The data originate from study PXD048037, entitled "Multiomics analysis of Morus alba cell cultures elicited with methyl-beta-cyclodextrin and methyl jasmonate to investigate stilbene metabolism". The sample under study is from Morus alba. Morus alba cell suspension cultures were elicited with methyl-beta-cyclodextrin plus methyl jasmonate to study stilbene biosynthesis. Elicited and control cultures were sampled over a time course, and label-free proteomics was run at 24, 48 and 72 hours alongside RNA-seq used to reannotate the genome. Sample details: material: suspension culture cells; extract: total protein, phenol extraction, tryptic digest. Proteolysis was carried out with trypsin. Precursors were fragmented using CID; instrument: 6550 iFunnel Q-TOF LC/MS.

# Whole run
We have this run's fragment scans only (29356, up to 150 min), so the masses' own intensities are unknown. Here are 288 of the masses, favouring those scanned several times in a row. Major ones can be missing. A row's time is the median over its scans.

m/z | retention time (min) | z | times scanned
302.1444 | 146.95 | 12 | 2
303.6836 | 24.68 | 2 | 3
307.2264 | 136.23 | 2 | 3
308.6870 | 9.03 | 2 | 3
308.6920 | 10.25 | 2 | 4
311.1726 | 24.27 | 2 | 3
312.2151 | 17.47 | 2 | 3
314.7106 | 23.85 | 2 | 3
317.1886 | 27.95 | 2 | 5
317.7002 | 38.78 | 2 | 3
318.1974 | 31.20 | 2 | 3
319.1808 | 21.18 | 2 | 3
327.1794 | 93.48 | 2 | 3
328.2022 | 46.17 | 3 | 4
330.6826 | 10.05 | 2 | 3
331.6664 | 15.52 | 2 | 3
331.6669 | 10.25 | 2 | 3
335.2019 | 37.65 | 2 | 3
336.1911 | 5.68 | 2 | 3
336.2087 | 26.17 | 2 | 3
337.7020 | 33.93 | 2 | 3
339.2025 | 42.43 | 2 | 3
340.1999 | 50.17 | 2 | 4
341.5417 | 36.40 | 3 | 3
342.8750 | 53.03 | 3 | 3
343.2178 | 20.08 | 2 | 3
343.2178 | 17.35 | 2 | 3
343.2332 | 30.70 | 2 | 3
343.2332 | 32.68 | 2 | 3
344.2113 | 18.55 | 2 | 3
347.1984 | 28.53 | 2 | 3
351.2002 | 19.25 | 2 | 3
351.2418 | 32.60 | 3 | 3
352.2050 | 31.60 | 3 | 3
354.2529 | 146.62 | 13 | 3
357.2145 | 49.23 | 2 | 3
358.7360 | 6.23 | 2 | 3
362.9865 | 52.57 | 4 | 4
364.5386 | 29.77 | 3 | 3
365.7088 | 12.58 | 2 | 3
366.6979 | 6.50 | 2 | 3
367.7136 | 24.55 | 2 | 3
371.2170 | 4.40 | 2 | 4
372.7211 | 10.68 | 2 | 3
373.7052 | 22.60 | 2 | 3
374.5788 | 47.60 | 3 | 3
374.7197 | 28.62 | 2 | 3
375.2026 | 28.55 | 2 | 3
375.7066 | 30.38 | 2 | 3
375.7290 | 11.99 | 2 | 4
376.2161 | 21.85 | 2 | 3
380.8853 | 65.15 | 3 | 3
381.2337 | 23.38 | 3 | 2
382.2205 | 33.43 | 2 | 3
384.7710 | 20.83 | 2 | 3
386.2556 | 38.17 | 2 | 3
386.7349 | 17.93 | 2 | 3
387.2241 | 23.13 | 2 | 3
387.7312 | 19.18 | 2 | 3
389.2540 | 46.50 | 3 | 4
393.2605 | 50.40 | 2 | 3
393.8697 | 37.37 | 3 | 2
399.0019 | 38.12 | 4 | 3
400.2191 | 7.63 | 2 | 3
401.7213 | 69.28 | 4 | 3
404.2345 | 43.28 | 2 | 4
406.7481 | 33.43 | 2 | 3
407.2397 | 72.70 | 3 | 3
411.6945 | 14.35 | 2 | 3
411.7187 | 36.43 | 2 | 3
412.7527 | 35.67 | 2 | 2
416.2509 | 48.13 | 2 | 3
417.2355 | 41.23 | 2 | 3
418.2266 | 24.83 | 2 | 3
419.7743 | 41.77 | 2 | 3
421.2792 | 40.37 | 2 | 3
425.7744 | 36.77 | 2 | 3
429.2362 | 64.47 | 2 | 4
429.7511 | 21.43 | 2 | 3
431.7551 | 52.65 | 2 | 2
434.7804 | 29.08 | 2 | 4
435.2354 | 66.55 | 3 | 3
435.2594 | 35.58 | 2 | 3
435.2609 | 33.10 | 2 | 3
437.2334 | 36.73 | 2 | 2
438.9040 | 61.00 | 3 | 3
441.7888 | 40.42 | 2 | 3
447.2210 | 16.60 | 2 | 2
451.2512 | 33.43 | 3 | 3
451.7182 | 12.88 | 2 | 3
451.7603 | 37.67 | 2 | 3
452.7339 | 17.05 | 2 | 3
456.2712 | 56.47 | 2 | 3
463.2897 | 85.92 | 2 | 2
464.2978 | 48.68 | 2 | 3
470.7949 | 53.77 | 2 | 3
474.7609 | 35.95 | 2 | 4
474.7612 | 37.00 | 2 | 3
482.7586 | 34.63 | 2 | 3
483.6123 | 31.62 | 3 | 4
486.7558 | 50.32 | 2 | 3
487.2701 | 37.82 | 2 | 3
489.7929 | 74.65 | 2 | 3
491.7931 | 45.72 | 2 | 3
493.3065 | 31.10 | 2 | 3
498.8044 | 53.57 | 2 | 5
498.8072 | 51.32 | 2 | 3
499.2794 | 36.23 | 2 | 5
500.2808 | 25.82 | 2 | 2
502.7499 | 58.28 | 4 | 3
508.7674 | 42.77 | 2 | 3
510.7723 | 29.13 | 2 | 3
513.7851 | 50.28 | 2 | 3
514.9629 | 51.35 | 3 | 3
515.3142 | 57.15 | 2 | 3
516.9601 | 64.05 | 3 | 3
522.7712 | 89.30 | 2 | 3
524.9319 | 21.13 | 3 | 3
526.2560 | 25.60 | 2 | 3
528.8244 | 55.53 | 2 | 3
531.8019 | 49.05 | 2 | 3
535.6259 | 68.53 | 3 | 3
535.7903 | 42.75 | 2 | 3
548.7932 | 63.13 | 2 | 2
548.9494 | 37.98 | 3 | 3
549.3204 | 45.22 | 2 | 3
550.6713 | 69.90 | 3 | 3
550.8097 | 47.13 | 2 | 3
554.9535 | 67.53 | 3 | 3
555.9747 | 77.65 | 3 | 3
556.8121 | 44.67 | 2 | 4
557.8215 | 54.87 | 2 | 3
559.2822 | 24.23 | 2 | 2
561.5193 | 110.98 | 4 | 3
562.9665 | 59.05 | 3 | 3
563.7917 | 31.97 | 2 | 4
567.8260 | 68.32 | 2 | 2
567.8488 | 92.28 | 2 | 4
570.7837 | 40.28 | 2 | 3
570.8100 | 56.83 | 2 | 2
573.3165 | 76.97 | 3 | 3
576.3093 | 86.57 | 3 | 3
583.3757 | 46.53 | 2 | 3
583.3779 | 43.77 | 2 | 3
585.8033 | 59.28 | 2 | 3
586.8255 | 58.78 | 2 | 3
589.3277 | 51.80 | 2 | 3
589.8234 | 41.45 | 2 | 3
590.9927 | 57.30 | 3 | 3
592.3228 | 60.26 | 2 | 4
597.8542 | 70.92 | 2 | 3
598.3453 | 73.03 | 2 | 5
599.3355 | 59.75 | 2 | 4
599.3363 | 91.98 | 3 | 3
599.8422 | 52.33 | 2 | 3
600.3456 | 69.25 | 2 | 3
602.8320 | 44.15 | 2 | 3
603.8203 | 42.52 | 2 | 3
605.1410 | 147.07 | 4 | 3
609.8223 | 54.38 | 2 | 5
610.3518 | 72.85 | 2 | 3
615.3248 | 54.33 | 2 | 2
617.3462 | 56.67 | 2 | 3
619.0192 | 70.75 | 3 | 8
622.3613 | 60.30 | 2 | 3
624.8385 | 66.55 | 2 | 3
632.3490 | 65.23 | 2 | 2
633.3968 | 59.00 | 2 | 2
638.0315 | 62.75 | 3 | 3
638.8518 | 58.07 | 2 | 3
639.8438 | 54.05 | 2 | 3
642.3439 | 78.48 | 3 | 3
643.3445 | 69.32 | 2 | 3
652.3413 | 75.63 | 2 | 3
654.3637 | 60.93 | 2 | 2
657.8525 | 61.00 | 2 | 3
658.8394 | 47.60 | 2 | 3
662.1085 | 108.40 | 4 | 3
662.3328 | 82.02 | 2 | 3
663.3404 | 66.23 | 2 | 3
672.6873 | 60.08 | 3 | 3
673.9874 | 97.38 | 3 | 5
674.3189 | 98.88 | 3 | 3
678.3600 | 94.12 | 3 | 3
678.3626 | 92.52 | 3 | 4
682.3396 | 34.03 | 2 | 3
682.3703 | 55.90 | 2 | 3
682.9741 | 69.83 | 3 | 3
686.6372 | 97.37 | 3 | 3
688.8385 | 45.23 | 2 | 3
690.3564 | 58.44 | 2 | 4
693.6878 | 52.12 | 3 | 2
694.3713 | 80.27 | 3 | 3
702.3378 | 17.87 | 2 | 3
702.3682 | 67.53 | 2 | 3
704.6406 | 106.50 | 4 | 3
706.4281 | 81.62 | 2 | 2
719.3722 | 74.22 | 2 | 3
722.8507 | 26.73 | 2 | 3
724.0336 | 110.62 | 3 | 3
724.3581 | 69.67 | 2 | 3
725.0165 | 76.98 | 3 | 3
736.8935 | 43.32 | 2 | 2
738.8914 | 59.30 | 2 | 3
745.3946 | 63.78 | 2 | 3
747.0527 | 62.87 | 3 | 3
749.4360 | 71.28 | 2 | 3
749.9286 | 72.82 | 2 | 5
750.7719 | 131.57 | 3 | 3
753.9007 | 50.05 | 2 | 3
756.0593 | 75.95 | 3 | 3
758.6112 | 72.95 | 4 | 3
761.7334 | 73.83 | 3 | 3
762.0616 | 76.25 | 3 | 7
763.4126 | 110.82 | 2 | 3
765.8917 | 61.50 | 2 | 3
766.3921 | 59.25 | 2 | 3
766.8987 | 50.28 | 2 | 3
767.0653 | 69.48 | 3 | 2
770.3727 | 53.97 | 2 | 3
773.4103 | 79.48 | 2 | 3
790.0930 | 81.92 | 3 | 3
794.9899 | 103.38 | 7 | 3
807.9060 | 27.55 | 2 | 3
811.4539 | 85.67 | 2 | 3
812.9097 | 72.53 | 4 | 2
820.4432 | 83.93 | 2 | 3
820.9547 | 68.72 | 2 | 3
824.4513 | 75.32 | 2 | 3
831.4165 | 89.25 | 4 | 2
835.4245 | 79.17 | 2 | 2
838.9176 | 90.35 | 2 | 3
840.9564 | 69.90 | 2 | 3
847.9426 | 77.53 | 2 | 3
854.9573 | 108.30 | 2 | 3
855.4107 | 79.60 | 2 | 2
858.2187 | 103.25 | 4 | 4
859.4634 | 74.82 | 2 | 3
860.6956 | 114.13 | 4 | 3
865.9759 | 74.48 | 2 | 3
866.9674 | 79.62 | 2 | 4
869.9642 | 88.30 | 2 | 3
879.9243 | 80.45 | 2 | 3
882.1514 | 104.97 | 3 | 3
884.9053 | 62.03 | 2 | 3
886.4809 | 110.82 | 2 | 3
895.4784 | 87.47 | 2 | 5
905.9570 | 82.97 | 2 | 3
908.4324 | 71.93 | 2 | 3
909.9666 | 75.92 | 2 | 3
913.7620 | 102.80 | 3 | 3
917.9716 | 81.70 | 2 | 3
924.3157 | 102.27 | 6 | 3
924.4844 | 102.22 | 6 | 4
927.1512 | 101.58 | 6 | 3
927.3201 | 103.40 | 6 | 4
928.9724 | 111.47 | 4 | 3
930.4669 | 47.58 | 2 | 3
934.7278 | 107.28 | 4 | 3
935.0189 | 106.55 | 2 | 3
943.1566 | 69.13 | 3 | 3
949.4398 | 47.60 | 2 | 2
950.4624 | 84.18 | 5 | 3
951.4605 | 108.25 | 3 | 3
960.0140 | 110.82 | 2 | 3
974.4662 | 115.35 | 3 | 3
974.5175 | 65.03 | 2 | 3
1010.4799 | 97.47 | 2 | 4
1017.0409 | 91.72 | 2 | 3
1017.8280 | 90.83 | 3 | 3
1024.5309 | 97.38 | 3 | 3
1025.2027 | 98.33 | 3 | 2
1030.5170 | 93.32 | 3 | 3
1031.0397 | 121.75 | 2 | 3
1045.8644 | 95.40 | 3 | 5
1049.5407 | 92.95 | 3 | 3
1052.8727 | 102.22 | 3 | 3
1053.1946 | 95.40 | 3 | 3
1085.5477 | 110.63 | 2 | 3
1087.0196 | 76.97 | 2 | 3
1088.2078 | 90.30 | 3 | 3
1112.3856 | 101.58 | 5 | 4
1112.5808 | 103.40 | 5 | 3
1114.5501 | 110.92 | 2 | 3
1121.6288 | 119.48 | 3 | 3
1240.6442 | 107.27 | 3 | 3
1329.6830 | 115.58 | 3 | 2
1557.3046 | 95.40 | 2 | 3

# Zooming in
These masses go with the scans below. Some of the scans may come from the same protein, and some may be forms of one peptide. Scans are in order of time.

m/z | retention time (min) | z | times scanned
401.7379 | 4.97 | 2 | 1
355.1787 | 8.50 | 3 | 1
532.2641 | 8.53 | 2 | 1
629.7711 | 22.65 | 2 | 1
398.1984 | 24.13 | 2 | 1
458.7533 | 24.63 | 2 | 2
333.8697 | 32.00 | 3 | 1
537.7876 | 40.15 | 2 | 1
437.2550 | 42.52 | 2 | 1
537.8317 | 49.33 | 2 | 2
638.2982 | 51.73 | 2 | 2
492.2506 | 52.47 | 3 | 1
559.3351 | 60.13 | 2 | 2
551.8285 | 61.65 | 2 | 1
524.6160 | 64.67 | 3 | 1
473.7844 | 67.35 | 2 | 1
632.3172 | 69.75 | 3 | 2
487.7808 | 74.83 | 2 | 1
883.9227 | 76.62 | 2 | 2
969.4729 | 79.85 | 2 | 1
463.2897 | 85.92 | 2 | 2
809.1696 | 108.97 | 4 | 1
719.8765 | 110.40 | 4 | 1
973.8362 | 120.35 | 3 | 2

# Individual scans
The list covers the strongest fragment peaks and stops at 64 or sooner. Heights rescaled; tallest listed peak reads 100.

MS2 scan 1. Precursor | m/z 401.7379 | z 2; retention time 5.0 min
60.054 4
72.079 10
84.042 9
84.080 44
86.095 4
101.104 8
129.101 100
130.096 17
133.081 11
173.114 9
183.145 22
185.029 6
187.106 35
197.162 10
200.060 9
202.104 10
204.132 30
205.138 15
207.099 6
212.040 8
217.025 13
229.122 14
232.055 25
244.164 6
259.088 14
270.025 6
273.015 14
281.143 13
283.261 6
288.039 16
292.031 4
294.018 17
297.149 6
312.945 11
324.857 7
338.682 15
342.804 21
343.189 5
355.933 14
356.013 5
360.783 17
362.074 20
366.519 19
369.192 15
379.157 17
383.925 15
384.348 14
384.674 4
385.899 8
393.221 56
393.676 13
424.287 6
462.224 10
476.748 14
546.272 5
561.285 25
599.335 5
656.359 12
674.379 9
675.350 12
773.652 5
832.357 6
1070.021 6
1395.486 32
Assigned peaks:
mz,ion
72.079,immonium V
84.080,immonium K-NH3
86.095,immonium L/I
129.101,y1-H2O
187.106,y2-NH3
204.132,y2
281.143,y5 2+
393.221,precursor-NH3 2+
462.224,y4
561.285,y5
599.335,b5
656.359,b6
674.379,y6
Call: KLVEEGK, probability 90% / KLLEDGK, probability 5%

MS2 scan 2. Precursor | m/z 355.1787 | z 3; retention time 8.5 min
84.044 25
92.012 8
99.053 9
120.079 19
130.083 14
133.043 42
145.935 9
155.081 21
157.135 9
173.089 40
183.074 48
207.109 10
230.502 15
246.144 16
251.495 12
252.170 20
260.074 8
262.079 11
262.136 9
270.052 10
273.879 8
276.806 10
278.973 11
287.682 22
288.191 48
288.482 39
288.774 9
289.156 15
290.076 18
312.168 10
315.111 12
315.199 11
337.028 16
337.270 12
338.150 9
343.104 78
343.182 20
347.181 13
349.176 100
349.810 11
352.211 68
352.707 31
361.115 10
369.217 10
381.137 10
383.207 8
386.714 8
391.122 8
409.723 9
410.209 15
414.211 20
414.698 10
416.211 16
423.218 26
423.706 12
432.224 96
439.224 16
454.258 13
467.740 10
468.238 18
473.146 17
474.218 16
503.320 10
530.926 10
Assigned peaks:
mz,ion
84.044,immonium E-H2O
133.043,immonium C(cam)
173.089,a2
183.074,b2-H2O
252.170,y4 2+
287.682,y5 2+
288.482,y7 3+
343.104,b3-H2O
349.176,precursor-H2O 3+
352.211,y6 2+
361.115,b3
423.218,y7-H2O 2+
423.706,y7-NH3 2+
432.224,y7 2+
467.740,y8 2+
503.320,y4
Call: EAC[Carbamidomethyl]EASLKR, probability 90%

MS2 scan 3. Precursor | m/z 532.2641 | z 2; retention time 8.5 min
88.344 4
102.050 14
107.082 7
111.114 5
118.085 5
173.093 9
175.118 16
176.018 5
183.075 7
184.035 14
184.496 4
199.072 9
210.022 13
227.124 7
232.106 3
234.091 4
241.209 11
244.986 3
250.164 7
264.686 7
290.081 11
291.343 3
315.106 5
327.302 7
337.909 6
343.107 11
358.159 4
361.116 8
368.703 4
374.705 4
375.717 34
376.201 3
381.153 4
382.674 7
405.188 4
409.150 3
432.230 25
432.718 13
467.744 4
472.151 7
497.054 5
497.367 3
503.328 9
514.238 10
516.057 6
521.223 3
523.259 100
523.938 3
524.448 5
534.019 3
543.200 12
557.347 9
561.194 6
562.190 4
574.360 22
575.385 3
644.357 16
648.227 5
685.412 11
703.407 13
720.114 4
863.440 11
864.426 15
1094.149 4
The same neutral mass as scan 2, at another charge and at about the same time. The peaks in common include scan 2's b3, y4, y7 2+ and y8 2+.
Assigned peaks:
mz,ion
173.093,a2
175.118,y1
183.075,b2-H2O
290.081,internal C[Carbamidomethyl]E
343.107,b3-H2O
361.116,b3
432.230,y7 2+
467.744,y8 2+
472.151,b4-H2O
503.328,y4
523.259,precursor-H2O 2+
557.347,y5-NH3
561.194,b5
574.360,y5
648.227,b6
703.407,y6
863.440,y7
Call: EAC[Carbamidomethyl]EASLKR, probability 99%

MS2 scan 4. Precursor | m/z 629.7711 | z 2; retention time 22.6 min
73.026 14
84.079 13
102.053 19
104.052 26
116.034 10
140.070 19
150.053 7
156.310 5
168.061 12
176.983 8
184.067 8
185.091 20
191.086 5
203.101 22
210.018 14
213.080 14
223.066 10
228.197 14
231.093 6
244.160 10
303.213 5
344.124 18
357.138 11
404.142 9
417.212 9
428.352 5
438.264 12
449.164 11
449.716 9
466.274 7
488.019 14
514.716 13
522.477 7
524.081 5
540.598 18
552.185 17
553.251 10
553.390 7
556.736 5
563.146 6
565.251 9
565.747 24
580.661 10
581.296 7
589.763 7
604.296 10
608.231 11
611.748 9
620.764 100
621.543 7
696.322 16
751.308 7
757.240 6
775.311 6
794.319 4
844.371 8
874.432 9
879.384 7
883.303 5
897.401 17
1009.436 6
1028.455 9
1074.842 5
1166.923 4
Assigned peaks:
mz,ion
84.079,immonium K-NH3
102.053,a1
104.052,immonium M
203.101,a2
231.093,b2
303.213,y2
344.124,b3-H2O
449.164,b4
466.274,y3
514.716,y8 2+
556.736,y9-NH3 2+
565.251,y9 2+
581.296,y4
620.764,precursor-H2O 2+
696.322,y5
879.384,y7-H2O
897.401,y7
1028.455,y8
Call: ETMSNDDYRK, probability 99%

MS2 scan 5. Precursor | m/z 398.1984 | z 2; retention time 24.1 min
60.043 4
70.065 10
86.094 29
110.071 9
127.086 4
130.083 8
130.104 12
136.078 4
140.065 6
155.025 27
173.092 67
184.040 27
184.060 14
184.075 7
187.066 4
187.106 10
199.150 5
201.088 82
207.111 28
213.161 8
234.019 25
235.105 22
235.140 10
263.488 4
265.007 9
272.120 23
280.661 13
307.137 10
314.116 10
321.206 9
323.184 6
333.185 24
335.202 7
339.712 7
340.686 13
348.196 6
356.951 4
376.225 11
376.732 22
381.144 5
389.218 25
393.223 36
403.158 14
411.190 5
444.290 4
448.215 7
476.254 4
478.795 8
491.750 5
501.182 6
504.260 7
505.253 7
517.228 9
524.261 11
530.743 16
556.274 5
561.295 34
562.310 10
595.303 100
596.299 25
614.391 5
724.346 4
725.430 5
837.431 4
Assigned peaks:
mz,ion
173.092,a2
201.088,b2
272.120,b3
393.223,y3
403.158,b4
524.261,y4
595.303,y5
724.346,y6
Call: AEAMAFR, probability 85%

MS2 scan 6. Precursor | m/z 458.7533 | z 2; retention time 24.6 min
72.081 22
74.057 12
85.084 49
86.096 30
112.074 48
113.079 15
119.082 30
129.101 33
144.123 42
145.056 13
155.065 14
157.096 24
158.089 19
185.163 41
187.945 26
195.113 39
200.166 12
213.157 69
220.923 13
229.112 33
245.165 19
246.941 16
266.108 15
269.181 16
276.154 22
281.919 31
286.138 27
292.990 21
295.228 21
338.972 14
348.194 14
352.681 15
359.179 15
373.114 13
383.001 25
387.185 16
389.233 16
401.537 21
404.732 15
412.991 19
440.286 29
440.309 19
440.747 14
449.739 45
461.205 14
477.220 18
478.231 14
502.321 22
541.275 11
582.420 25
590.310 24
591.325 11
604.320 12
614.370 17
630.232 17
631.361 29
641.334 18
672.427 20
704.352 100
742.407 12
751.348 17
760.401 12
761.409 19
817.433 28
Assigned peaks:
mz,ion
86.096,immonium L/I
129.101,a1
276.154,y2
286.138,b2
387.185,a3
389.233,y3
449.739,precursor-H2O 2+
502.321,y4
631.361,y5
760.401,y6
Call: K[Formyl]EELLEK, probability 40% / [Formyl]-KEELLEK, probability 35%

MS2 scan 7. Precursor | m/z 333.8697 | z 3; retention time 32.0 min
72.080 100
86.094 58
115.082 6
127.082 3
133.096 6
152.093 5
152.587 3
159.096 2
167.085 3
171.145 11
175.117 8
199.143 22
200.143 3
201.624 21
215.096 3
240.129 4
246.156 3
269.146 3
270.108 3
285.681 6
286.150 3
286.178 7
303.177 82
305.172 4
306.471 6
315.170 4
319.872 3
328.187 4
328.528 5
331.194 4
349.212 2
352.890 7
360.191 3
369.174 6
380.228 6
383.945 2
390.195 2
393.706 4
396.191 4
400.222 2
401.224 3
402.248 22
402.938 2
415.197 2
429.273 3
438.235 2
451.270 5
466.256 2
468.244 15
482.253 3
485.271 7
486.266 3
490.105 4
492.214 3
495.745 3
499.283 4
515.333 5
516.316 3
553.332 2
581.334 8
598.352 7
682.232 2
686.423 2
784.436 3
Assigned peaks:
mz,ion
72.080,immonium V
86.094,immonium L/I
152.093,y3 2+
175.117,y1
199.143,b2
201.624,y4 2+
246.156,y2
286.150,y3-NH3
286.178,a3
303.177,y3
349.212,b6 2+
402.248,y4
468.244,b4-NH3
485.271,b4
499.283,internal VDK[Carbamyl]L
515.333,y5
581.334,b5-NH3
598.352,b5
686.423,y6
784.436,y7-NH3
Call: VVDK[Carbamyl]LVGAR, probability 90%

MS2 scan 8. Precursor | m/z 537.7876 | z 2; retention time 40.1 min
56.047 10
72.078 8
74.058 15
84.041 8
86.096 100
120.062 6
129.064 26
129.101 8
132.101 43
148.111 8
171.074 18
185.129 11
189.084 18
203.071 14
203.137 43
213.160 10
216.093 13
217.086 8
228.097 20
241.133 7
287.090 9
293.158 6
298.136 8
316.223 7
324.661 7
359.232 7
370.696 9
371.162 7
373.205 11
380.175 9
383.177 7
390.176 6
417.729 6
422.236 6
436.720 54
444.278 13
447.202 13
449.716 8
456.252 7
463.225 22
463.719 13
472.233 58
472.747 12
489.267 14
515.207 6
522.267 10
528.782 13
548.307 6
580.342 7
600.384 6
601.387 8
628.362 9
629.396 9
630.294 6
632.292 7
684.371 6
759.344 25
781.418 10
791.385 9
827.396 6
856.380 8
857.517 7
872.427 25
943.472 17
Assigned peaks:
mz,ion
74.058,immonium T
86.096,immonium L/I
132.101,y1
185.129,y2-H2O
203.137,y2
316.223,y3
380.175,b7 2+
436.720,b8 2+
444.278,y4
447.202,b4
463.225,b9-H2O 2+
463.719,b9-NH3 2+
472.233,b9 2+
528.782,precursor-H2O 2+
628.362,y6
759.344,b7
872.427,b8
943.472,b9
Call: KGC[Carbamidomethyl]TPSQLAL, probability 95%

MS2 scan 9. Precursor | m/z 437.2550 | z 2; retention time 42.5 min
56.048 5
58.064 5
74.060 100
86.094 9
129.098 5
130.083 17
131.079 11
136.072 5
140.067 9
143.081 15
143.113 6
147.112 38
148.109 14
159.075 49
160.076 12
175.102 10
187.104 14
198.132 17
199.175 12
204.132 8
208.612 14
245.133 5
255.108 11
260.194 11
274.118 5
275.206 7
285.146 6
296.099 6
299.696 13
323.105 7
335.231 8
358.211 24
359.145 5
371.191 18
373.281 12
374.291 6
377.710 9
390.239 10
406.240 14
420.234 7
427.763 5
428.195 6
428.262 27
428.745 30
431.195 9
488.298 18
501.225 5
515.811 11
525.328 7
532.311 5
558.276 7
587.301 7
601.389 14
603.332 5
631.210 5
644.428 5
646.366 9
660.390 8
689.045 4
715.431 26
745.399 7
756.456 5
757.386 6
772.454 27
Assigned peaks:
mz,ion
74.060,a1
86.094,immonium L/I
131.079,a2
147.112,y1
159.075,b2
160.076,b2 isotope
255.108,b3-H2O
260.194,y2
373.281,y3
428.745,precursor-NH3 2+
488.298,y4
501.225,b5
601.389,y5
715.431,y6
772.454,y7
Call: TGNLDLLK, probability 99%

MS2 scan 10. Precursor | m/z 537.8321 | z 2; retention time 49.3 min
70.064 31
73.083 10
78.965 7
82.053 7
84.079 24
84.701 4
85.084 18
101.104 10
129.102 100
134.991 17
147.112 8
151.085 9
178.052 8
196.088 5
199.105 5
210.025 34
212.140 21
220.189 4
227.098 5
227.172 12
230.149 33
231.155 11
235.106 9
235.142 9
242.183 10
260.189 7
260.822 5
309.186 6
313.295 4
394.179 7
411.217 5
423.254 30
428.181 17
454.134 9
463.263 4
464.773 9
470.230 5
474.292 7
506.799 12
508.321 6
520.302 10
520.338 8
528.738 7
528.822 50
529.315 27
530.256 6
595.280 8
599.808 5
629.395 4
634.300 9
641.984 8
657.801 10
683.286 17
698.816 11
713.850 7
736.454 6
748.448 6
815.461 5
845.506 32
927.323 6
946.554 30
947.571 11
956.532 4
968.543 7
Assigned peaks:
mz,ion
70.064,immonium P
84.079,immonium K-NH3
129.102,y1-H2O
147.112,y1
212.140,b2-H2O
230.149,b2
242.183,y2-H2O
309.186,b3-H2O
423.254,y7 2+
464.773,b8 2+
520.338,y4
528.822,precursor-H2O 2+
529.315,precursor-NH3 2+
748.448,y6
815.461,b7
845.506,y7
946.554,y8
Call: KTPEVIFLK, probability 99%

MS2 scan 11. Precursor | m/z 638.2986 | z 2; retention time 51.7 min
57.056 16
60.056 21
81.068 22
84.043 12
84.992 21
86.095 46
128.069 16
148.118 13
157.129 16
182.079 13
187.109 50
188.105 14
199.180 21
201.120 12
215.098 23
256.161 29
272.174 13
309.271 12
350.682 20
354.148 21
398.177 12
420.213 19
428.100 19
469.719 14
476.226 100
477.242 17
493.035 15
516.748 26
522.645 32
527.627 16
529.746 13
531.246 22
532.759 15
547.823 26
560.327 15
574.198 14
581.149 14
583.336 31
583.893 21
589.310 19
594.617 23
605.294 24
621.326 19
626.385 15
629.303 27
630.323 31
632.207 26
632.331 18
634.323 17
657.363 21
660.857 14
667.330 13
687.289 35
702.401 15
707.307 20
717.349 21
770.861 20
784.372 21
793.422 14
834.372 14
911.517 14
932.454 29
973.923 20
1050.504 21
Assigned peaks:
mz,ion
84.043,immonium E-H2O
86.095,immonium L/I
187.109,a2
215.098,b2
476.226,y4
531.246,y9 2+
574.198,b5
589.310,y5
629.303,precursor-H2O 2+
687.289,b6
702.401,y6
932.454,y8
Call: DVEDDIIPTCR, probability 98%

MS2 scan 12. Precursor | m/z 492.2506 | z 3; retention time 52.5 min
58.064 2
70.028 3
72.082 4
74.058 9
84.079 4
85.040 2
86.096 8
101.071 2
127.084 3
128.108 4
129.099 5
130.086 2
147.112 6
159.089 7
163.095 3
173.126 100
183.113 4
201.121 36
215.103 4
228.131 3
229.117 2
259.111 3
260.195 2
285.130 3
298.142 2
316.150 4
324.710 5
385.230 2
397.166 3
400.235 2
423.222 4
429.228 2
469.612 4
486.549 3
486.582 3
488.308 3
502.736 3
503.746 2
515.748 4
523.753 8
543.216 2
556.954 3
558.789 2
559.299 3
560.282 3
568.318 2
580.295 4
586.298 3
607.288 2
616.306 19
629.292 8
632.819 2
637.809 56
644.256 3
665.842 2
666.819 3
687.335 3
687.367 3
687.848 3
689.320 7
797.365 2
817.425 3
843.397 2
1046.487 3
Assigned peaks:
mz,ion
72.082,immonium V
84.079,immonium K-NH3
86.096,immonium L/I
130.086,y1-NH3
147.112,y1
159.089,immonium W
173.126,a2
183.113,b2-H2O
201.121,b2
215.103,internal VD
229.117,internal DL
285.130,internal HF
298.142,b3-H2O
316.150,b3
423.222,y3
429.228,b4
523.753,y7 2+
543.216,internal EHFE
560.282,y4
580.295,y8 2+
586.298,internal DLWK[Carbamyl]
629.292,y9-NH3 2+
637.809,y9 2+
687.335,y10 2+
689.320,y5
843.397,y6-NH3
1046.487,y7
Call: TVDLWK[Carbamyl]EHFEK, probability 85%

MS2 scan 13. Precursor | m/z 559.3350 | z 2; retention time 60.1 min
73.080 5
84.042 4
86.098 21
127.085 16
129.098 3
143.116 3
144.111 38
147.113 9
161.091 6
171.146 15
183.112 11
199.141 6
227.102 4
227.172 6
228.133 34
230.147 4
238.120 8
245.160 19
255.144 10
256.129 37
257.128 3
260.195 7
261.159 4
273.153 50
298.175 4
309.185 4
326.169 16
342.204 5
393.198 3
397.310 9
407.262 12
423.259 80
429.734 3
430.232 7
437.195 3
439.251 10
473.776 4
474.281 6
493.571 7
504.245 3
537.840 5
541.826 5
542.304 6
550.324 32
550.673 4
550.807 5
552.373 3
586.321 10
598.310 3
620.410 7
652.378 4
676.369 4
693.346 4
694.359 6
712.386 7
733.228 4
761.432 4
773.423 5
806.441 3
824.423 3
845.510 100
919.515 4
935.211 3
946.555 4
Relative to scan 10, this peptide measures about 43.01 Da heavier. Shared peaks include that scan's y1, y7, y7 2+ and y8. Shifted by that mass: scan 10's b2 to 273.153.
Assigned peaks:
mz,ion
86.098,immonium L/I
144.111,a1
147.113,y1
227.102,internal PE
245.160,a2
255.144,b2-H2O
256.129,b2-NH3
260.195,y2
261.159,internal IF
273.153,b2
326.169,internal PEV
407.262,y3
423.259,y7 2+
429.734,b7 2+
439.251,internal PEVI
473.776,y8 2+
550.324,precursor-H2O 2+
550.807,precursor-NH3 2+
586.321,internal PEVIF
598.310,b5
694.359,b6-NH3
845.510,y7
946.555,y8
Call: K[Carbamyl]TPEVIFLK, probability 90%

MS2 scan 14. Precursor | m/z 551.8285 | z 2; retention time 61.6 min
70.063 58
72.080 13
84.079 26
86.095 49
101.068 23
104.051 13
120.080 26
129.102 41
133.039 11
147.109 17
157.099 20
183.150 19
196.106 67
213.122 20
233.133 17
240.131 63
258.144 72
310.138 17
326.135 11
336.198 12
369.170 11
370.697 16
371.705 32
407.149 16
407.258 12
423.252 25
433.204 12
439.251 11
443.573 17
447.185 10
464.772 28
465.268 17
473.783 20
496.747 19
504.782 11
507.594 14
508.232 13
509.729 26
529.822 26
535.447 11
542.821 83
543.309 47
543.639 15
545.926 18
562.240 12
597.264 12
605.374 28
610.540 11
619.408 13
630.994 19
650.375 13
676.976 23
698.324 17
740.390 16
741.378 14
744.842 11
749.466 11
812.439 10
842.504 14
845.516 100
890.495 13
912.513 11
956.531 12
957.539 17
Against scan 10, this peptide measures about 27.99 Da heavier. Shared peaks include that scan's y1, y7 and y7 2+. Moved by the same mass: that scan's b2 to 258.144.
Assigned peaks:
mz,ion
70.063,immonium P
72.080,immonium V
84.079,immonium K-NH3
86.095,immonium L/I
120.080,immonium F
129.102,a1
147.109,y1
240.131,b2-H2O
258.144,b2
407.258,y3
423.252,y7 2+
439.251,internal PEVI
464.772,y8-H2O 2+
465.268,y8-NH3 2+
473.783,y8 2+
542.821,precursor-H2O 2+
543.309,precursor-NH3 2+
619.408,y5
845.516,y7
956.531,b8
Call: K[Formyl]TPEVIFLK, probability 60% / [Formyl]-KTPEVIFLK, probability 20% / KT[Formyl]PEVIFLK, probability 10%

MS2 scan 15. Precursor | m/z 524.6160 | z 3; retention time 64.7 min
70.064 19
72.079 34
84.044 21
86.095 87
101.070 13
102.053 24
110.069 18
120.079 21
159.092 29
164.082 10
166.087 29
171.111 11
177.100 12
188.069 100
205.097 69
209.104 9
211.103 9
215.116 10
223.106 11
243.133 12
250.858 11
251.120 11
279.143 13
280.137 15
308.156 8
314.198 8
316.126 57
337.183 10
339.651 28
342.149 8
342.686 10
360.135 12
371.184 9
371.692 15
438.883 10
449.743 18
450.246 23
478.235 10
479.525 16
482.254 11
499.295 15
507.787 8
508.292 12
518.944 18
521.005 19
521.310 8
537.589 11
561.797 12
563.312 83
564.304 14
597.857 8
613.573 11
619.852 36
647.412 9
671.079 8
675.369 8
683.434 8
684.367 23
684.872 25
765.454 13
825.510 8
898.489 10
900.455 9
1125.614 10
Assigned peaks:
mz,ion
70.064,immonium P
72.079,immonium V
84.044,immonium E-H2O
86.095,immonium L/I
101.070,immonium Q
110.069,immonium H
159.092,immonium W
171.111,internal AV
205.097,y1
209.104,b2
243.133,internal LE
280.137,b3
316.126,y2-H2O
449.743,b9 2+
518.944,precursor-NH3 3+
563.312,b11 2+
619.852,b12 2+
675.369,b13-H2O 2+
684.367,b13 2+
684.872,b13 2+ isotope
898.489,b9
1125.614,b11
Call: AHAVHPITAVQLEW, probability 80%

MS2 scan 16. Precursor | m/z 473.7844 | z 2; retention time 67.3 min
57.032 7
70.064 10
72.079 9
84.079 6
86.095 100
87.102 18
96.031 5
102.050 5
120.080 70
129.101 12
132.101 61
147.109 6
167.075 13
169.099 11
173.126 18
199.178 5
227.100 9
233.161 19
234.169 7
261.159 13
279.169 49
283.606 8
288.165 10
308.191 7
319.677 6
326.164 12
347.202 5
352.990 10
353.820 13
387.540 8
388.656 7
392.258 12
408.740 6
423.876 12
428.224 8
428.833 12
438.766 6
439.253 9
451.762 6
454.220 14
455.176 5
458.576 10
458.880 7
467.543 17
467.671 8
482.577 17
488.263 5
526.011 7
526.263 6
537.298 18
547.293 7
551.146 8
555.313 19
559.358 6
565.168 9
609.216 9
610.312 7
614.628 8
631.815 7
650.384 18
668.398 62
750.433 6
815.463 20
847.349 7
Assigned peaks: -
Call: no confident match

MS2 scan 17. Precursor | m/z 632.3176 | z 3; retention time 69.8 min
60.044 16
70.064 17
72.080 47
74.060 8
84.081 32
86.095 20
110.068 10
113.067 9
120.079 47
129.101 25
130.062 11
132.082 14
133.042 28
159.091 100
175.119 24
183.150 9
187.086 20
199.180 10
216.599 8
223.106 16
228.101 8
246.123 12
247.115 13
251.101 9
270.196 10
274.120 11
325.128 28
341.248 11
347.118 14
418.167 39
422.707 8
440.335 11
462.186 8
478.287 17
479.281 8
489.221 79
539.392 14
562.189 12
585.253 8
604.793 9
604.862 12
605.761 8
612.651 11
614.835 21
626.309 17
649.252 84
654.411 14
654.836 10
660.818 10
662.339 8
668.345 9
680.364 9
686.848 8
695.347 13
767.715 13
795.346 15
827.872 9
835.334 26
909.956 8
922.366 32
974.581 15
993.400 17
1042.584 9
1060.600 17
Assigned peaks:
mz,ion
60.044,immonium S
70.064,immonium P
72.080,immonium V
74.060,immonium T
84.081,immonium K-NH3
86.095,immonium L/I
120.079,immonium F
133.042,immonium C(cam)
159.091,immonium W
175.119,y1
270.196,b5 2+
325.128,y5 2+
341.248,b3
347.118,internal WC[Carbamidomethyl]
418.167,y6 2+
478.287,b9-H2O 2+
489.221,y4
539.392,b5
614.835,b11-H2O 2+
626.309,precursor-H2O 3+
649.252,y5
654.411,b6
695.347,b12-NH3 2+
835.334,y6
922.366,y7
993.400,y8
1042.584,b10-H2O
1060.600,b10
Call: KLVVVDFTASWC[Carbamidomethyl]GPC[Carbamidomethyl]R, probability 99%

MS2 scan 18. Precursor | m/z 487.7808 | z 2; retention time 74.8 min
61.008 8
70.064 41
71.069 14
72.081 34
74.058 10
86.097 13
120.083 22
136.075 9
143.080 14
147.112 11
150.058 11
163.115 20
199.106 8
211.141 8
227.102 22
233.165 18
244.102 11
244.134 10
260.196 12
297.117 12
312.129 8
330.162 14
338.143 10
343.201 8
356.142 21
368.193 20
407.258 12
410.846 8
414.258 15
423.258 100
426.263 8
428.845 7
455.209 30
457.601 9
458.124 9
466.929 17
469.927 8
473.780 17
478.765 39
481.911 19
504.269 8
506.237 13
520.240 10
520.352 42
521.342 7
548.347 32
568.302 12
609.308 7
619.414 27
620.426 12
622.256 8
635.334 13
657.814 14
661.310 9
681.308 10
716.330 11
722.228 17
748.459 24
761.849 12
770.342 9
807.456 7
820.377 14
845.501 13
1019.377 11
Relative to scan 10, this peptide measures about 100.10 Da lighter. The peaks in common include that scan's y1, y6, y7 and y7 2+.
Assigned peaks:
mz,ion
70.064,immonium P
72.081,immonium V
86.097,immonium L/I
120.083,immonium F
147.112,y1
199.106,a2
227.102,b2
260.196,y2
356.142,b3
407.258,y3
414.258,y7-H2O 2+
423.258,y7 2+
455.209,b4
520.352,y4
568.302,b5
619.414,y5
748.459,y6
845.501,y7
Call: [Formyl]-TPEVIFLK, probability 85% / T[Formyl]PEVIFLK, probability 5%

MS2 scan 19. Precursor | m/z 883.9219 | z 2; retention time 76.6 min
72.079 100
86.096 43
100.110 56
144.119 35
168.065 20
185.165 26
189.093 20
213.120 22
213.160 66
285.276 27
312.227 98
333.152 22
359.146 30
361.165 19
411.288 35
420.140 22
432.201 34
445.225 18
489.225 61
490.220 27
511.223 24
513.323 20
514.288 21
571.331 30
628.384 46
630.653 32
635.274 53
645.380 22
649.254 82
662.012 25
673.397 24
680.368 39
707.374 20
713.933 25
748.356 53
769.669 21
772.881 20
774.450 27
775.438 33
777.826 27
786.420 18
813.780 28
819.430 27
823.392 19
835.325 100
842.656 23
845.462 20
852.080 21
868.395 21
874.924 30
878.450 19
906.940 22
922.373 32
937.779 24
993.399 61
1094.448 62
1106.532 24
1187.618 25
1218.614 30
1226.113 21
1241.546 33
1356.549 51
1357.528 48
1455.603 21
Compared with scan 17, the neutral mass is about 128.10 Da lighter. The peaks in common include that scan's y4, y5, y6, y7 and y8.
Assigned peaks:
mz,ion
72.079,immonium V
86.096,immonium L/I
185.165,a2
213.160,b2
312.227,b3
432.201,y3
489.225,y4
649.254,y5
673.397,b6
774.450,b7
835.325,y6
845.462,b8
874.924,precursor-H2O 2+
922.373,y7
993.399,y8
1094.448,y9
1356.549,y11
1455.603,y12
Call: LVVVDFTASWC[Carbamidomethyl]GPC[Carbamidomethyl]R, probability 99%

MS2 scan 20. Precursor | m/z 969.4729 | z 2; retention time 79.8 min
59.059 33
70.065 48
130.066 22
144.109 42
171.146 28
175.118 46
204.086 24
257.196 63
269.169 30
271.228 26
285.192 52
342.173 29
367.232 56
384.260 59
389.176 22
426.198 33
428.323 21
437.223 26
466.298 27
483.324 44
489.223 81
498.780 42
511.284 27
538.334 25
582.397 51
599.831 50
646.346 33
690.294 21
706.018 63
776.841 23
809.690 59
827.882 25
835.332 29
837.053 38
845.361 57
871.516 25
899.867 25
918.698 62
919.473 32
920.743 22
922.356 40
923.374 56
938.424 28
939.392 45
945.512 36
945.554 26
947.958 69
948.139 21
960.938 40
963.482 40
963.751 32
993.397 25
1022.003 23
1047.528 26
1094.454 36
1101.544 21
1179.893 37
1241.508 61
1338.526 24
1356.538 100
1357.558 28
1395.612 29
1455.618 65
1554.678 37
Against scan 17, this peptide measures about 43.00 Da heavier. Shared peaks include scan 17's y1, y4, y6, y7 and y8. Moved by the same mass: scan 17's b5 to 582.397.
Assigned peaks:
mz,ion
70.065,immonium P
175.118,y1
257.196,a2
285.192,b2
367.232,b3-NH3
384.260,b3
466.298,b4-NH3
483.324,b4
489.223,y4
582.397,b5
835.332,y6
922.356,y7
945.554,b8
993.397,y8
1094.454,y9
1241.508,y10
1338.526,y11-H2O
1356.538,y11
1455.618,y12
1554.678,y13
Call: K[Carbamyl]LVVVDFTASWC[Carbamidomethyl]GPC[Carbamidomethyl]R, probability 75% / [Carbamyl]-KLVVVDFTASWC[Carbamidomethyl]GPC[Carbamidomethyl]R, probability 15%

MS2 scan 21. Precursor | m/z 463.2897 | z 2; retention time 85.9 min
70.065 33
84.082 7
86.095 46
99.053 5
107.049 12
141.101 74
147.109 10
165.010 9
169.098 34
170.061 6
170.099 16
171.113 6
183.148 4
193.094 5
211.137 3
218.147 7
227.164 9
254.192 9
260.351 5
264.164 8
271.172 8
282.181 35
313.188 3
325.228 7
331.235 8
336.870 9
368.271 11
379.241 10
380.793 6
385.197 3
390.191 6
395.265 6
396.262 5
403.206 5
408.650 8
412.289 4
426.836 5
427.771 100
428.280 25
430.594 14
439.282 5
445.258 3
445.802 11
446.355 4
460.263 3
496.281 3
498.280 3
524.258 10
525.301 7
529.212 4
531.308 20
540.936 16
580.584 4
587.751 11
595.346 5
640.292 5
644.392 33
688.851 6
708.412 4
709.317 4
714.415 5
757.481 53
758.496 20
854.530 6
Assigned peaks:
mz,ion
70.065,immonium P
84.082,immonium K-NH3
86.095,immonium L/I
141.101,a2
169.098,b2
218.147,y2
282.181,b3
331.235,y3
379.241,y7 2+
395.265,b4
427.771,y8 2+
531.308,y5
595.346,b6
644.392,y6
757.481,y7
854.530,y8
Call: APILAELAK, probability 98%

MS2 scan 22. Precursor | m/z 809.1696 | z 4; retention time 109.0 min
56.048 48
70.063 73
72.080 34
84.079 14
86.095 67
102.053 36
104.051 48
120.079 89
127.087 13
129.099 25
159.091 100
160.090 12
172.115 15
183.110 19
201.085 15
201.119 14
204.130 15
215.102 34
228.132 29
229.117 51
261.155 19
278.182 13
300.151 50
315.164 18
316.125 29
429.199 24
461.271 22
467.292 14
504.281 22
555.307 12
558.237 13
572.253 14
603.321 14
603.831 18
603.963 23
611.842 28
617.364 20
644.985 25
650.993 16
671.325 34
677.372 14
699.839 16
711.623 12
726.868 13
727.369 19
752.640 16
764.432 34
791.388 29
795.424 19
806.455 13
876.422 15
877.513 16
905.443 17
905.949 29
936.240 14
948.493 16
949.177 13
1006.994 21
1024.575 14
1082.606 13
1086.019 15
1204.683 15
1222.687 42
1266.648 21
Assigned peaks:
mz,ion
70.063,immonium P
72.080,immonium V
86.095,immonium L/I
104.051,immonium M
120.079,immonium F
159.091,immonium W
201.085,internal AE
215.102,b2
229.117,internal EV
315.164,y3-H2O
429.199,b4
504.281,y4
558.237,b5
603.321,y10-NH3 2+
611.842,y10 2+
617.364,y5
671.325,b6
677.372,y11 2+
726.868,b13 2+
727.369,b13 2+ isotope
764.432,y6
791.388,b14 2+
877.513,y7
905.443,b16 2+
905.949,b16 2+ isotope
1024.575,y8
1204.683,y10-H2O
1222.687,y10
1266.648,b12
Call: VDVDELKPVAAEWEVEAMPTFLFLK[Carbamyl]EGK, probability 90%

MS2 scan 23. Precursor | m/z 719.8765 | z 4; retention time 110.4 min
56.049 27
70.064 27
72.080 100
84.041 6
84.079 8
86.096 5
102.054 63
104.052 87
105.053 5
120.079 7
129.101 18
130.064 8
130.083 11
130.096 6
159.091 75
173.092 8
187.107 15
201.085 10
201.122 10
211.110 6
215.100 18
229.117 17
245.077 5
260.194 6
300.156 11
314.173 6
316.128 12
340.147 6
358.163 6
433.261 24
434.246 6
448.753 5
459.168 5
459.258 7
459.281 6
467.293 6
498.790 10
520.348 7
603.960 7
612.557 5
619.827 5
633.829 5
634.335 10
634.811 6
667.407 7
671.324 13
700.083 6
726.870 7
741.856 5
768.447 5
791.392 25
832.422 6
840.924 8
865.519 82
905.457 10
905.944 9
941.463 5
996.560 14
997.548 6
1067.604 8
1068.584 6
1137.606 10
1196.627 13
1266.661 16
Compared with scan 22, this peptide measures about 357.17 Da lighter. Recurring here: that scan's b2, b6, b12, b13 2+, b14 2+ and b16 2+. Moved by the same mass, divided by the ion's charge: that scan's y5 to 260.194 (y2 here), y7 to 520.348 (y4 here), y8 to 667.407 (y5 here), y10 to 865.519 (y7 here), y10 2+ to 433.261 (y7 2+ here).
Assigned peaks:
mz,ion
70.064,immonium P
72.080,immonium V
86.096,immonium L/I
102.054,immonium E
104.052,immonium M
120.079,immonium F
129.101,y1-H2O
159.091,immonium W
173.092,internal AE-CO
187.107,a2
201.085,internal AE
201.122,internal EV-CO
215.100,b2
229.117,internal EV
245.077,internal DE
260.194,y2
300.156,internal VEA
314.173,b3
316.128,internal EW
340.147,internal DEL-H2O
358.163,internal DEL
433.261,y7 2+
459.168,internal DVDE
459.258,internal PTFL
498.790,y8 2+
520.348,y4
633.829,b12 2+
667.407,y5
671.324,b6
726.870,b13 2+
791.392,b14 2+
832.422,b15-NH3 2+
840.924,b15 2+
865.519,y7
905.457,b16 2+
905.944,y15 2+
941.463,y16 2+
996.560,y8
1067.604,y9
1137.606,b11
1196.627,y10
1266.661,b12
Call: VDVDELKPVAAEWEVEAMPTFLFLK, probability 99%

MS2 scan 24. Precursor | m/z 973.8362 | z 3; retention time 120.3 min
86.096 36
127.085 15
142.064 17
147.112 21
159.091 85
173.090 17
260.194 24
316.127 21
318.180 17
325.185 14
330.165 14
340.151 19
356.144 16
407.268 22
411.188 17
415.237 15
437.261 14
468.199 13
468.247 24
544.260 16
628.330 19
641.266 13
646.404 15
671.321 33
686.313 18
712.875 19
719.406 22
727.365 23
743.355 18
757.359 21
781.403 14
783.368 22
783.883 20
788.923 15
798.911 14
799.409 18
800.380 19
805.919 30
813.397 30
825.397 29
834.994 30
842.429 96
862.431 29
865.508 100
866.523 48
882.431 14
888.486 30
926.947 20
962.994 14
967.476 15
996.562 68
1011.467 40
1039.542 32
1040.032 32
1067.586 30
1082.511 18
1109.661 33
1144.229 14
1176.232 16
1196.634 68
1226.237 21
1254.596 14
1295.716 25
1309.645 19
Against scan 23, this peptide measures about 43.01 Da heavier. Recurring here: scan 23's b6, y2, y7, y8, y9 and y10. Shifted by that mass, divided by the ion's charge: scan 23's b12 to 1309.645, b15 2+ to 862.431, b16 2+ to 926.947.
Assigned peaks:
mz,ion
86.096,immonium L/I
147.112,y1
159.091,immonium W
260.194,y2
316.127,internal EW
407.268,y3
411.188,b4-H2O
468.247,internal PVAAE
671.321,b6
712.875,y12 2+
719.406,internal PTFLFL
805.919,y13 2+
825.397,b7-NH3
842.429,b7
862.431,b15 2+
865.508,y7
926.947,b16 2+
996.562,y8
1039.542,y18 2+
1067.586,y9
1196.634,y10
1295.716,y11
1309.645,b12
Call: VDVDELK[Carbamyl]PVAAEWEVEAMPTFLFLK, probability 90%

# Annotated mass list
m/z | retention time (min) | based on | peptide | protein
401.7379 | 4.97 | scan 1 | KLVEEGK | NADP-dependent oxidoreductase domain-containing protein (W9QJ44)
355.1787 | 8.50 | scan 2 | EAC[Carbamidomethyl]EASLKR | NADP-dependent oxidoreductase domain-containing protein (W9QJ44)
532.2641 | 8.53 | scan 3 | EAC[Carbamidomethyl]EASLKR | NADP-dependent oxidoreductase domain-containing protein (W9QJ44)
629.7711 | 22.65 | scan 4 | ETMSNDDYRK | NADP-dependent oxidoreductase domain-containing protein (W9QJ44)
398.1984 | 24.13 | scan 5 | AEAMAFR | DNA repair RAD52-like protein (W9SK35)
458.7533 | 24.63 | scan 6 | K[Formyl]EELLEK (only a guess) | Thioredoxin H-type 1 (W9S3Z3), if the peptide is right
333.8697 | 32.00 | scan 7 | VVDK[Carbamyl]LVGAR | Thioredoxin H-type 1 (W9S3Z3)
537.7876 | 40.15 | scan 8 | KGC[Carbamidomethyl]TPSQLAL | NADP-dependent oxidoreductase domain-containing protein (W9QJ44)
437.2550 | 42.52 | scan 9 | TGNLDLLK | Putative ankyrin repeat protein (W9RTB3)
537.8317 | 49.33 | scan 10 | KTPEVIFLK | Thioredoxin H-type 1 (W9S3Z3)
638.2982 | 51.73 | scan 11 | DVEDDIIPTCR | NADP-dependent oxidoreductase domain-containing protein (W9QJ44)
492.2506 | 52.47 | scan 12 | TVDLWK[Carbamyl]EHFEK | Thioredoxin H-type 1 (W9S3Z3)
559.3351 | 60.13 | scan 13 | K[Carbamyl]TPEVIFLK | Thioredoxin H-type 1 (W9S3Z3)
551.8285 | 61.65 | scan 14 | K[Formyl]TPEVIFLK (site uncertain) | Thioredoxin H-type 1 (W9S3Z3)
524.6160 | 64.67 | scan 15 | AHAVHPITAVQLEW (uncertain) | NADP-dependent oxidoreductase domain-containing protein (W9QJ44), if the peptide is right
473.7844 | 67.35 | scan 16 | unassigned | -
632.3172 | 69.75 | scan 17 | KLVVVDFTASWC[Carbamidomethyl]GPC[Carbamidomethyl]R | Thioredoxin H-type 1 (W9S3Z3)
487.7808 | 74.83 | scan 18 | [Formyl]-TPEVIFLK (site uncertain) | Thioredoxin H-type 1 (W9S3Z3)
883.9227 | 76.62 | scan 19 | LVVVDFTASWC[Carbamidomethyl]GPC[Carbamidomethyl]R | Thioredoxin H-type 1 (W9S3Z3)
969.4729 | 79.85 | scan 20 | K[Carbamyl]LVVVDFTASWC[Carbamidomethyl]GPC[Carbamidomethyl]R (site uncertain) | Thioredoxin H-type 1 (W9S3Z3)
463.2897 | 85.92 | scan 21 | APILAELAK | Thioredoxin H-type 1 (W9S3Z3)
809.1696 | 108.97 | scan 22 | VDVDELKPVAAEWEVEAMPTFLFLK[Carbamyl]EGK | Thioredoxin H-type 1 (W9S3Z3)
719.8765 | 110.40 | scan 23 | VDVDELKPVAAEWEVEAMPTFLFLK | Thioredoxin H-type 1 (W9S3Z3)
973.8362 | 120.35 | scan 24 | VDVDELK[Carbamyl]PVAAEWEVEAMPTFLFLK | Thioredoxin H-type 1 (W9S3Z3)

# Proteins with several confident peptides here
- Scans 1, 2, 3, 4, 8 and 11: 5 peptides of NADP-dependent oxidoreductase domain-containing protein (L484_022319, W9QJ44, Morus notabilis). These scans cover residues 111-119, 148-154, 190-200, 225-234 and 261-270 of its 344 residues. Scan 15 may belong here too.
- Scans 7, 10, 12, 13, 14, 17, 18, 19, 20, 21, 22, 23 and 24: 9 peptides of Thioredoxin H-type 1 (L484_021898, W9S3Z3, Morus notabilis). These scans cover residues 71-81, 87-102 and 105-159 of its 174 residues. Scan 6 may belong here too.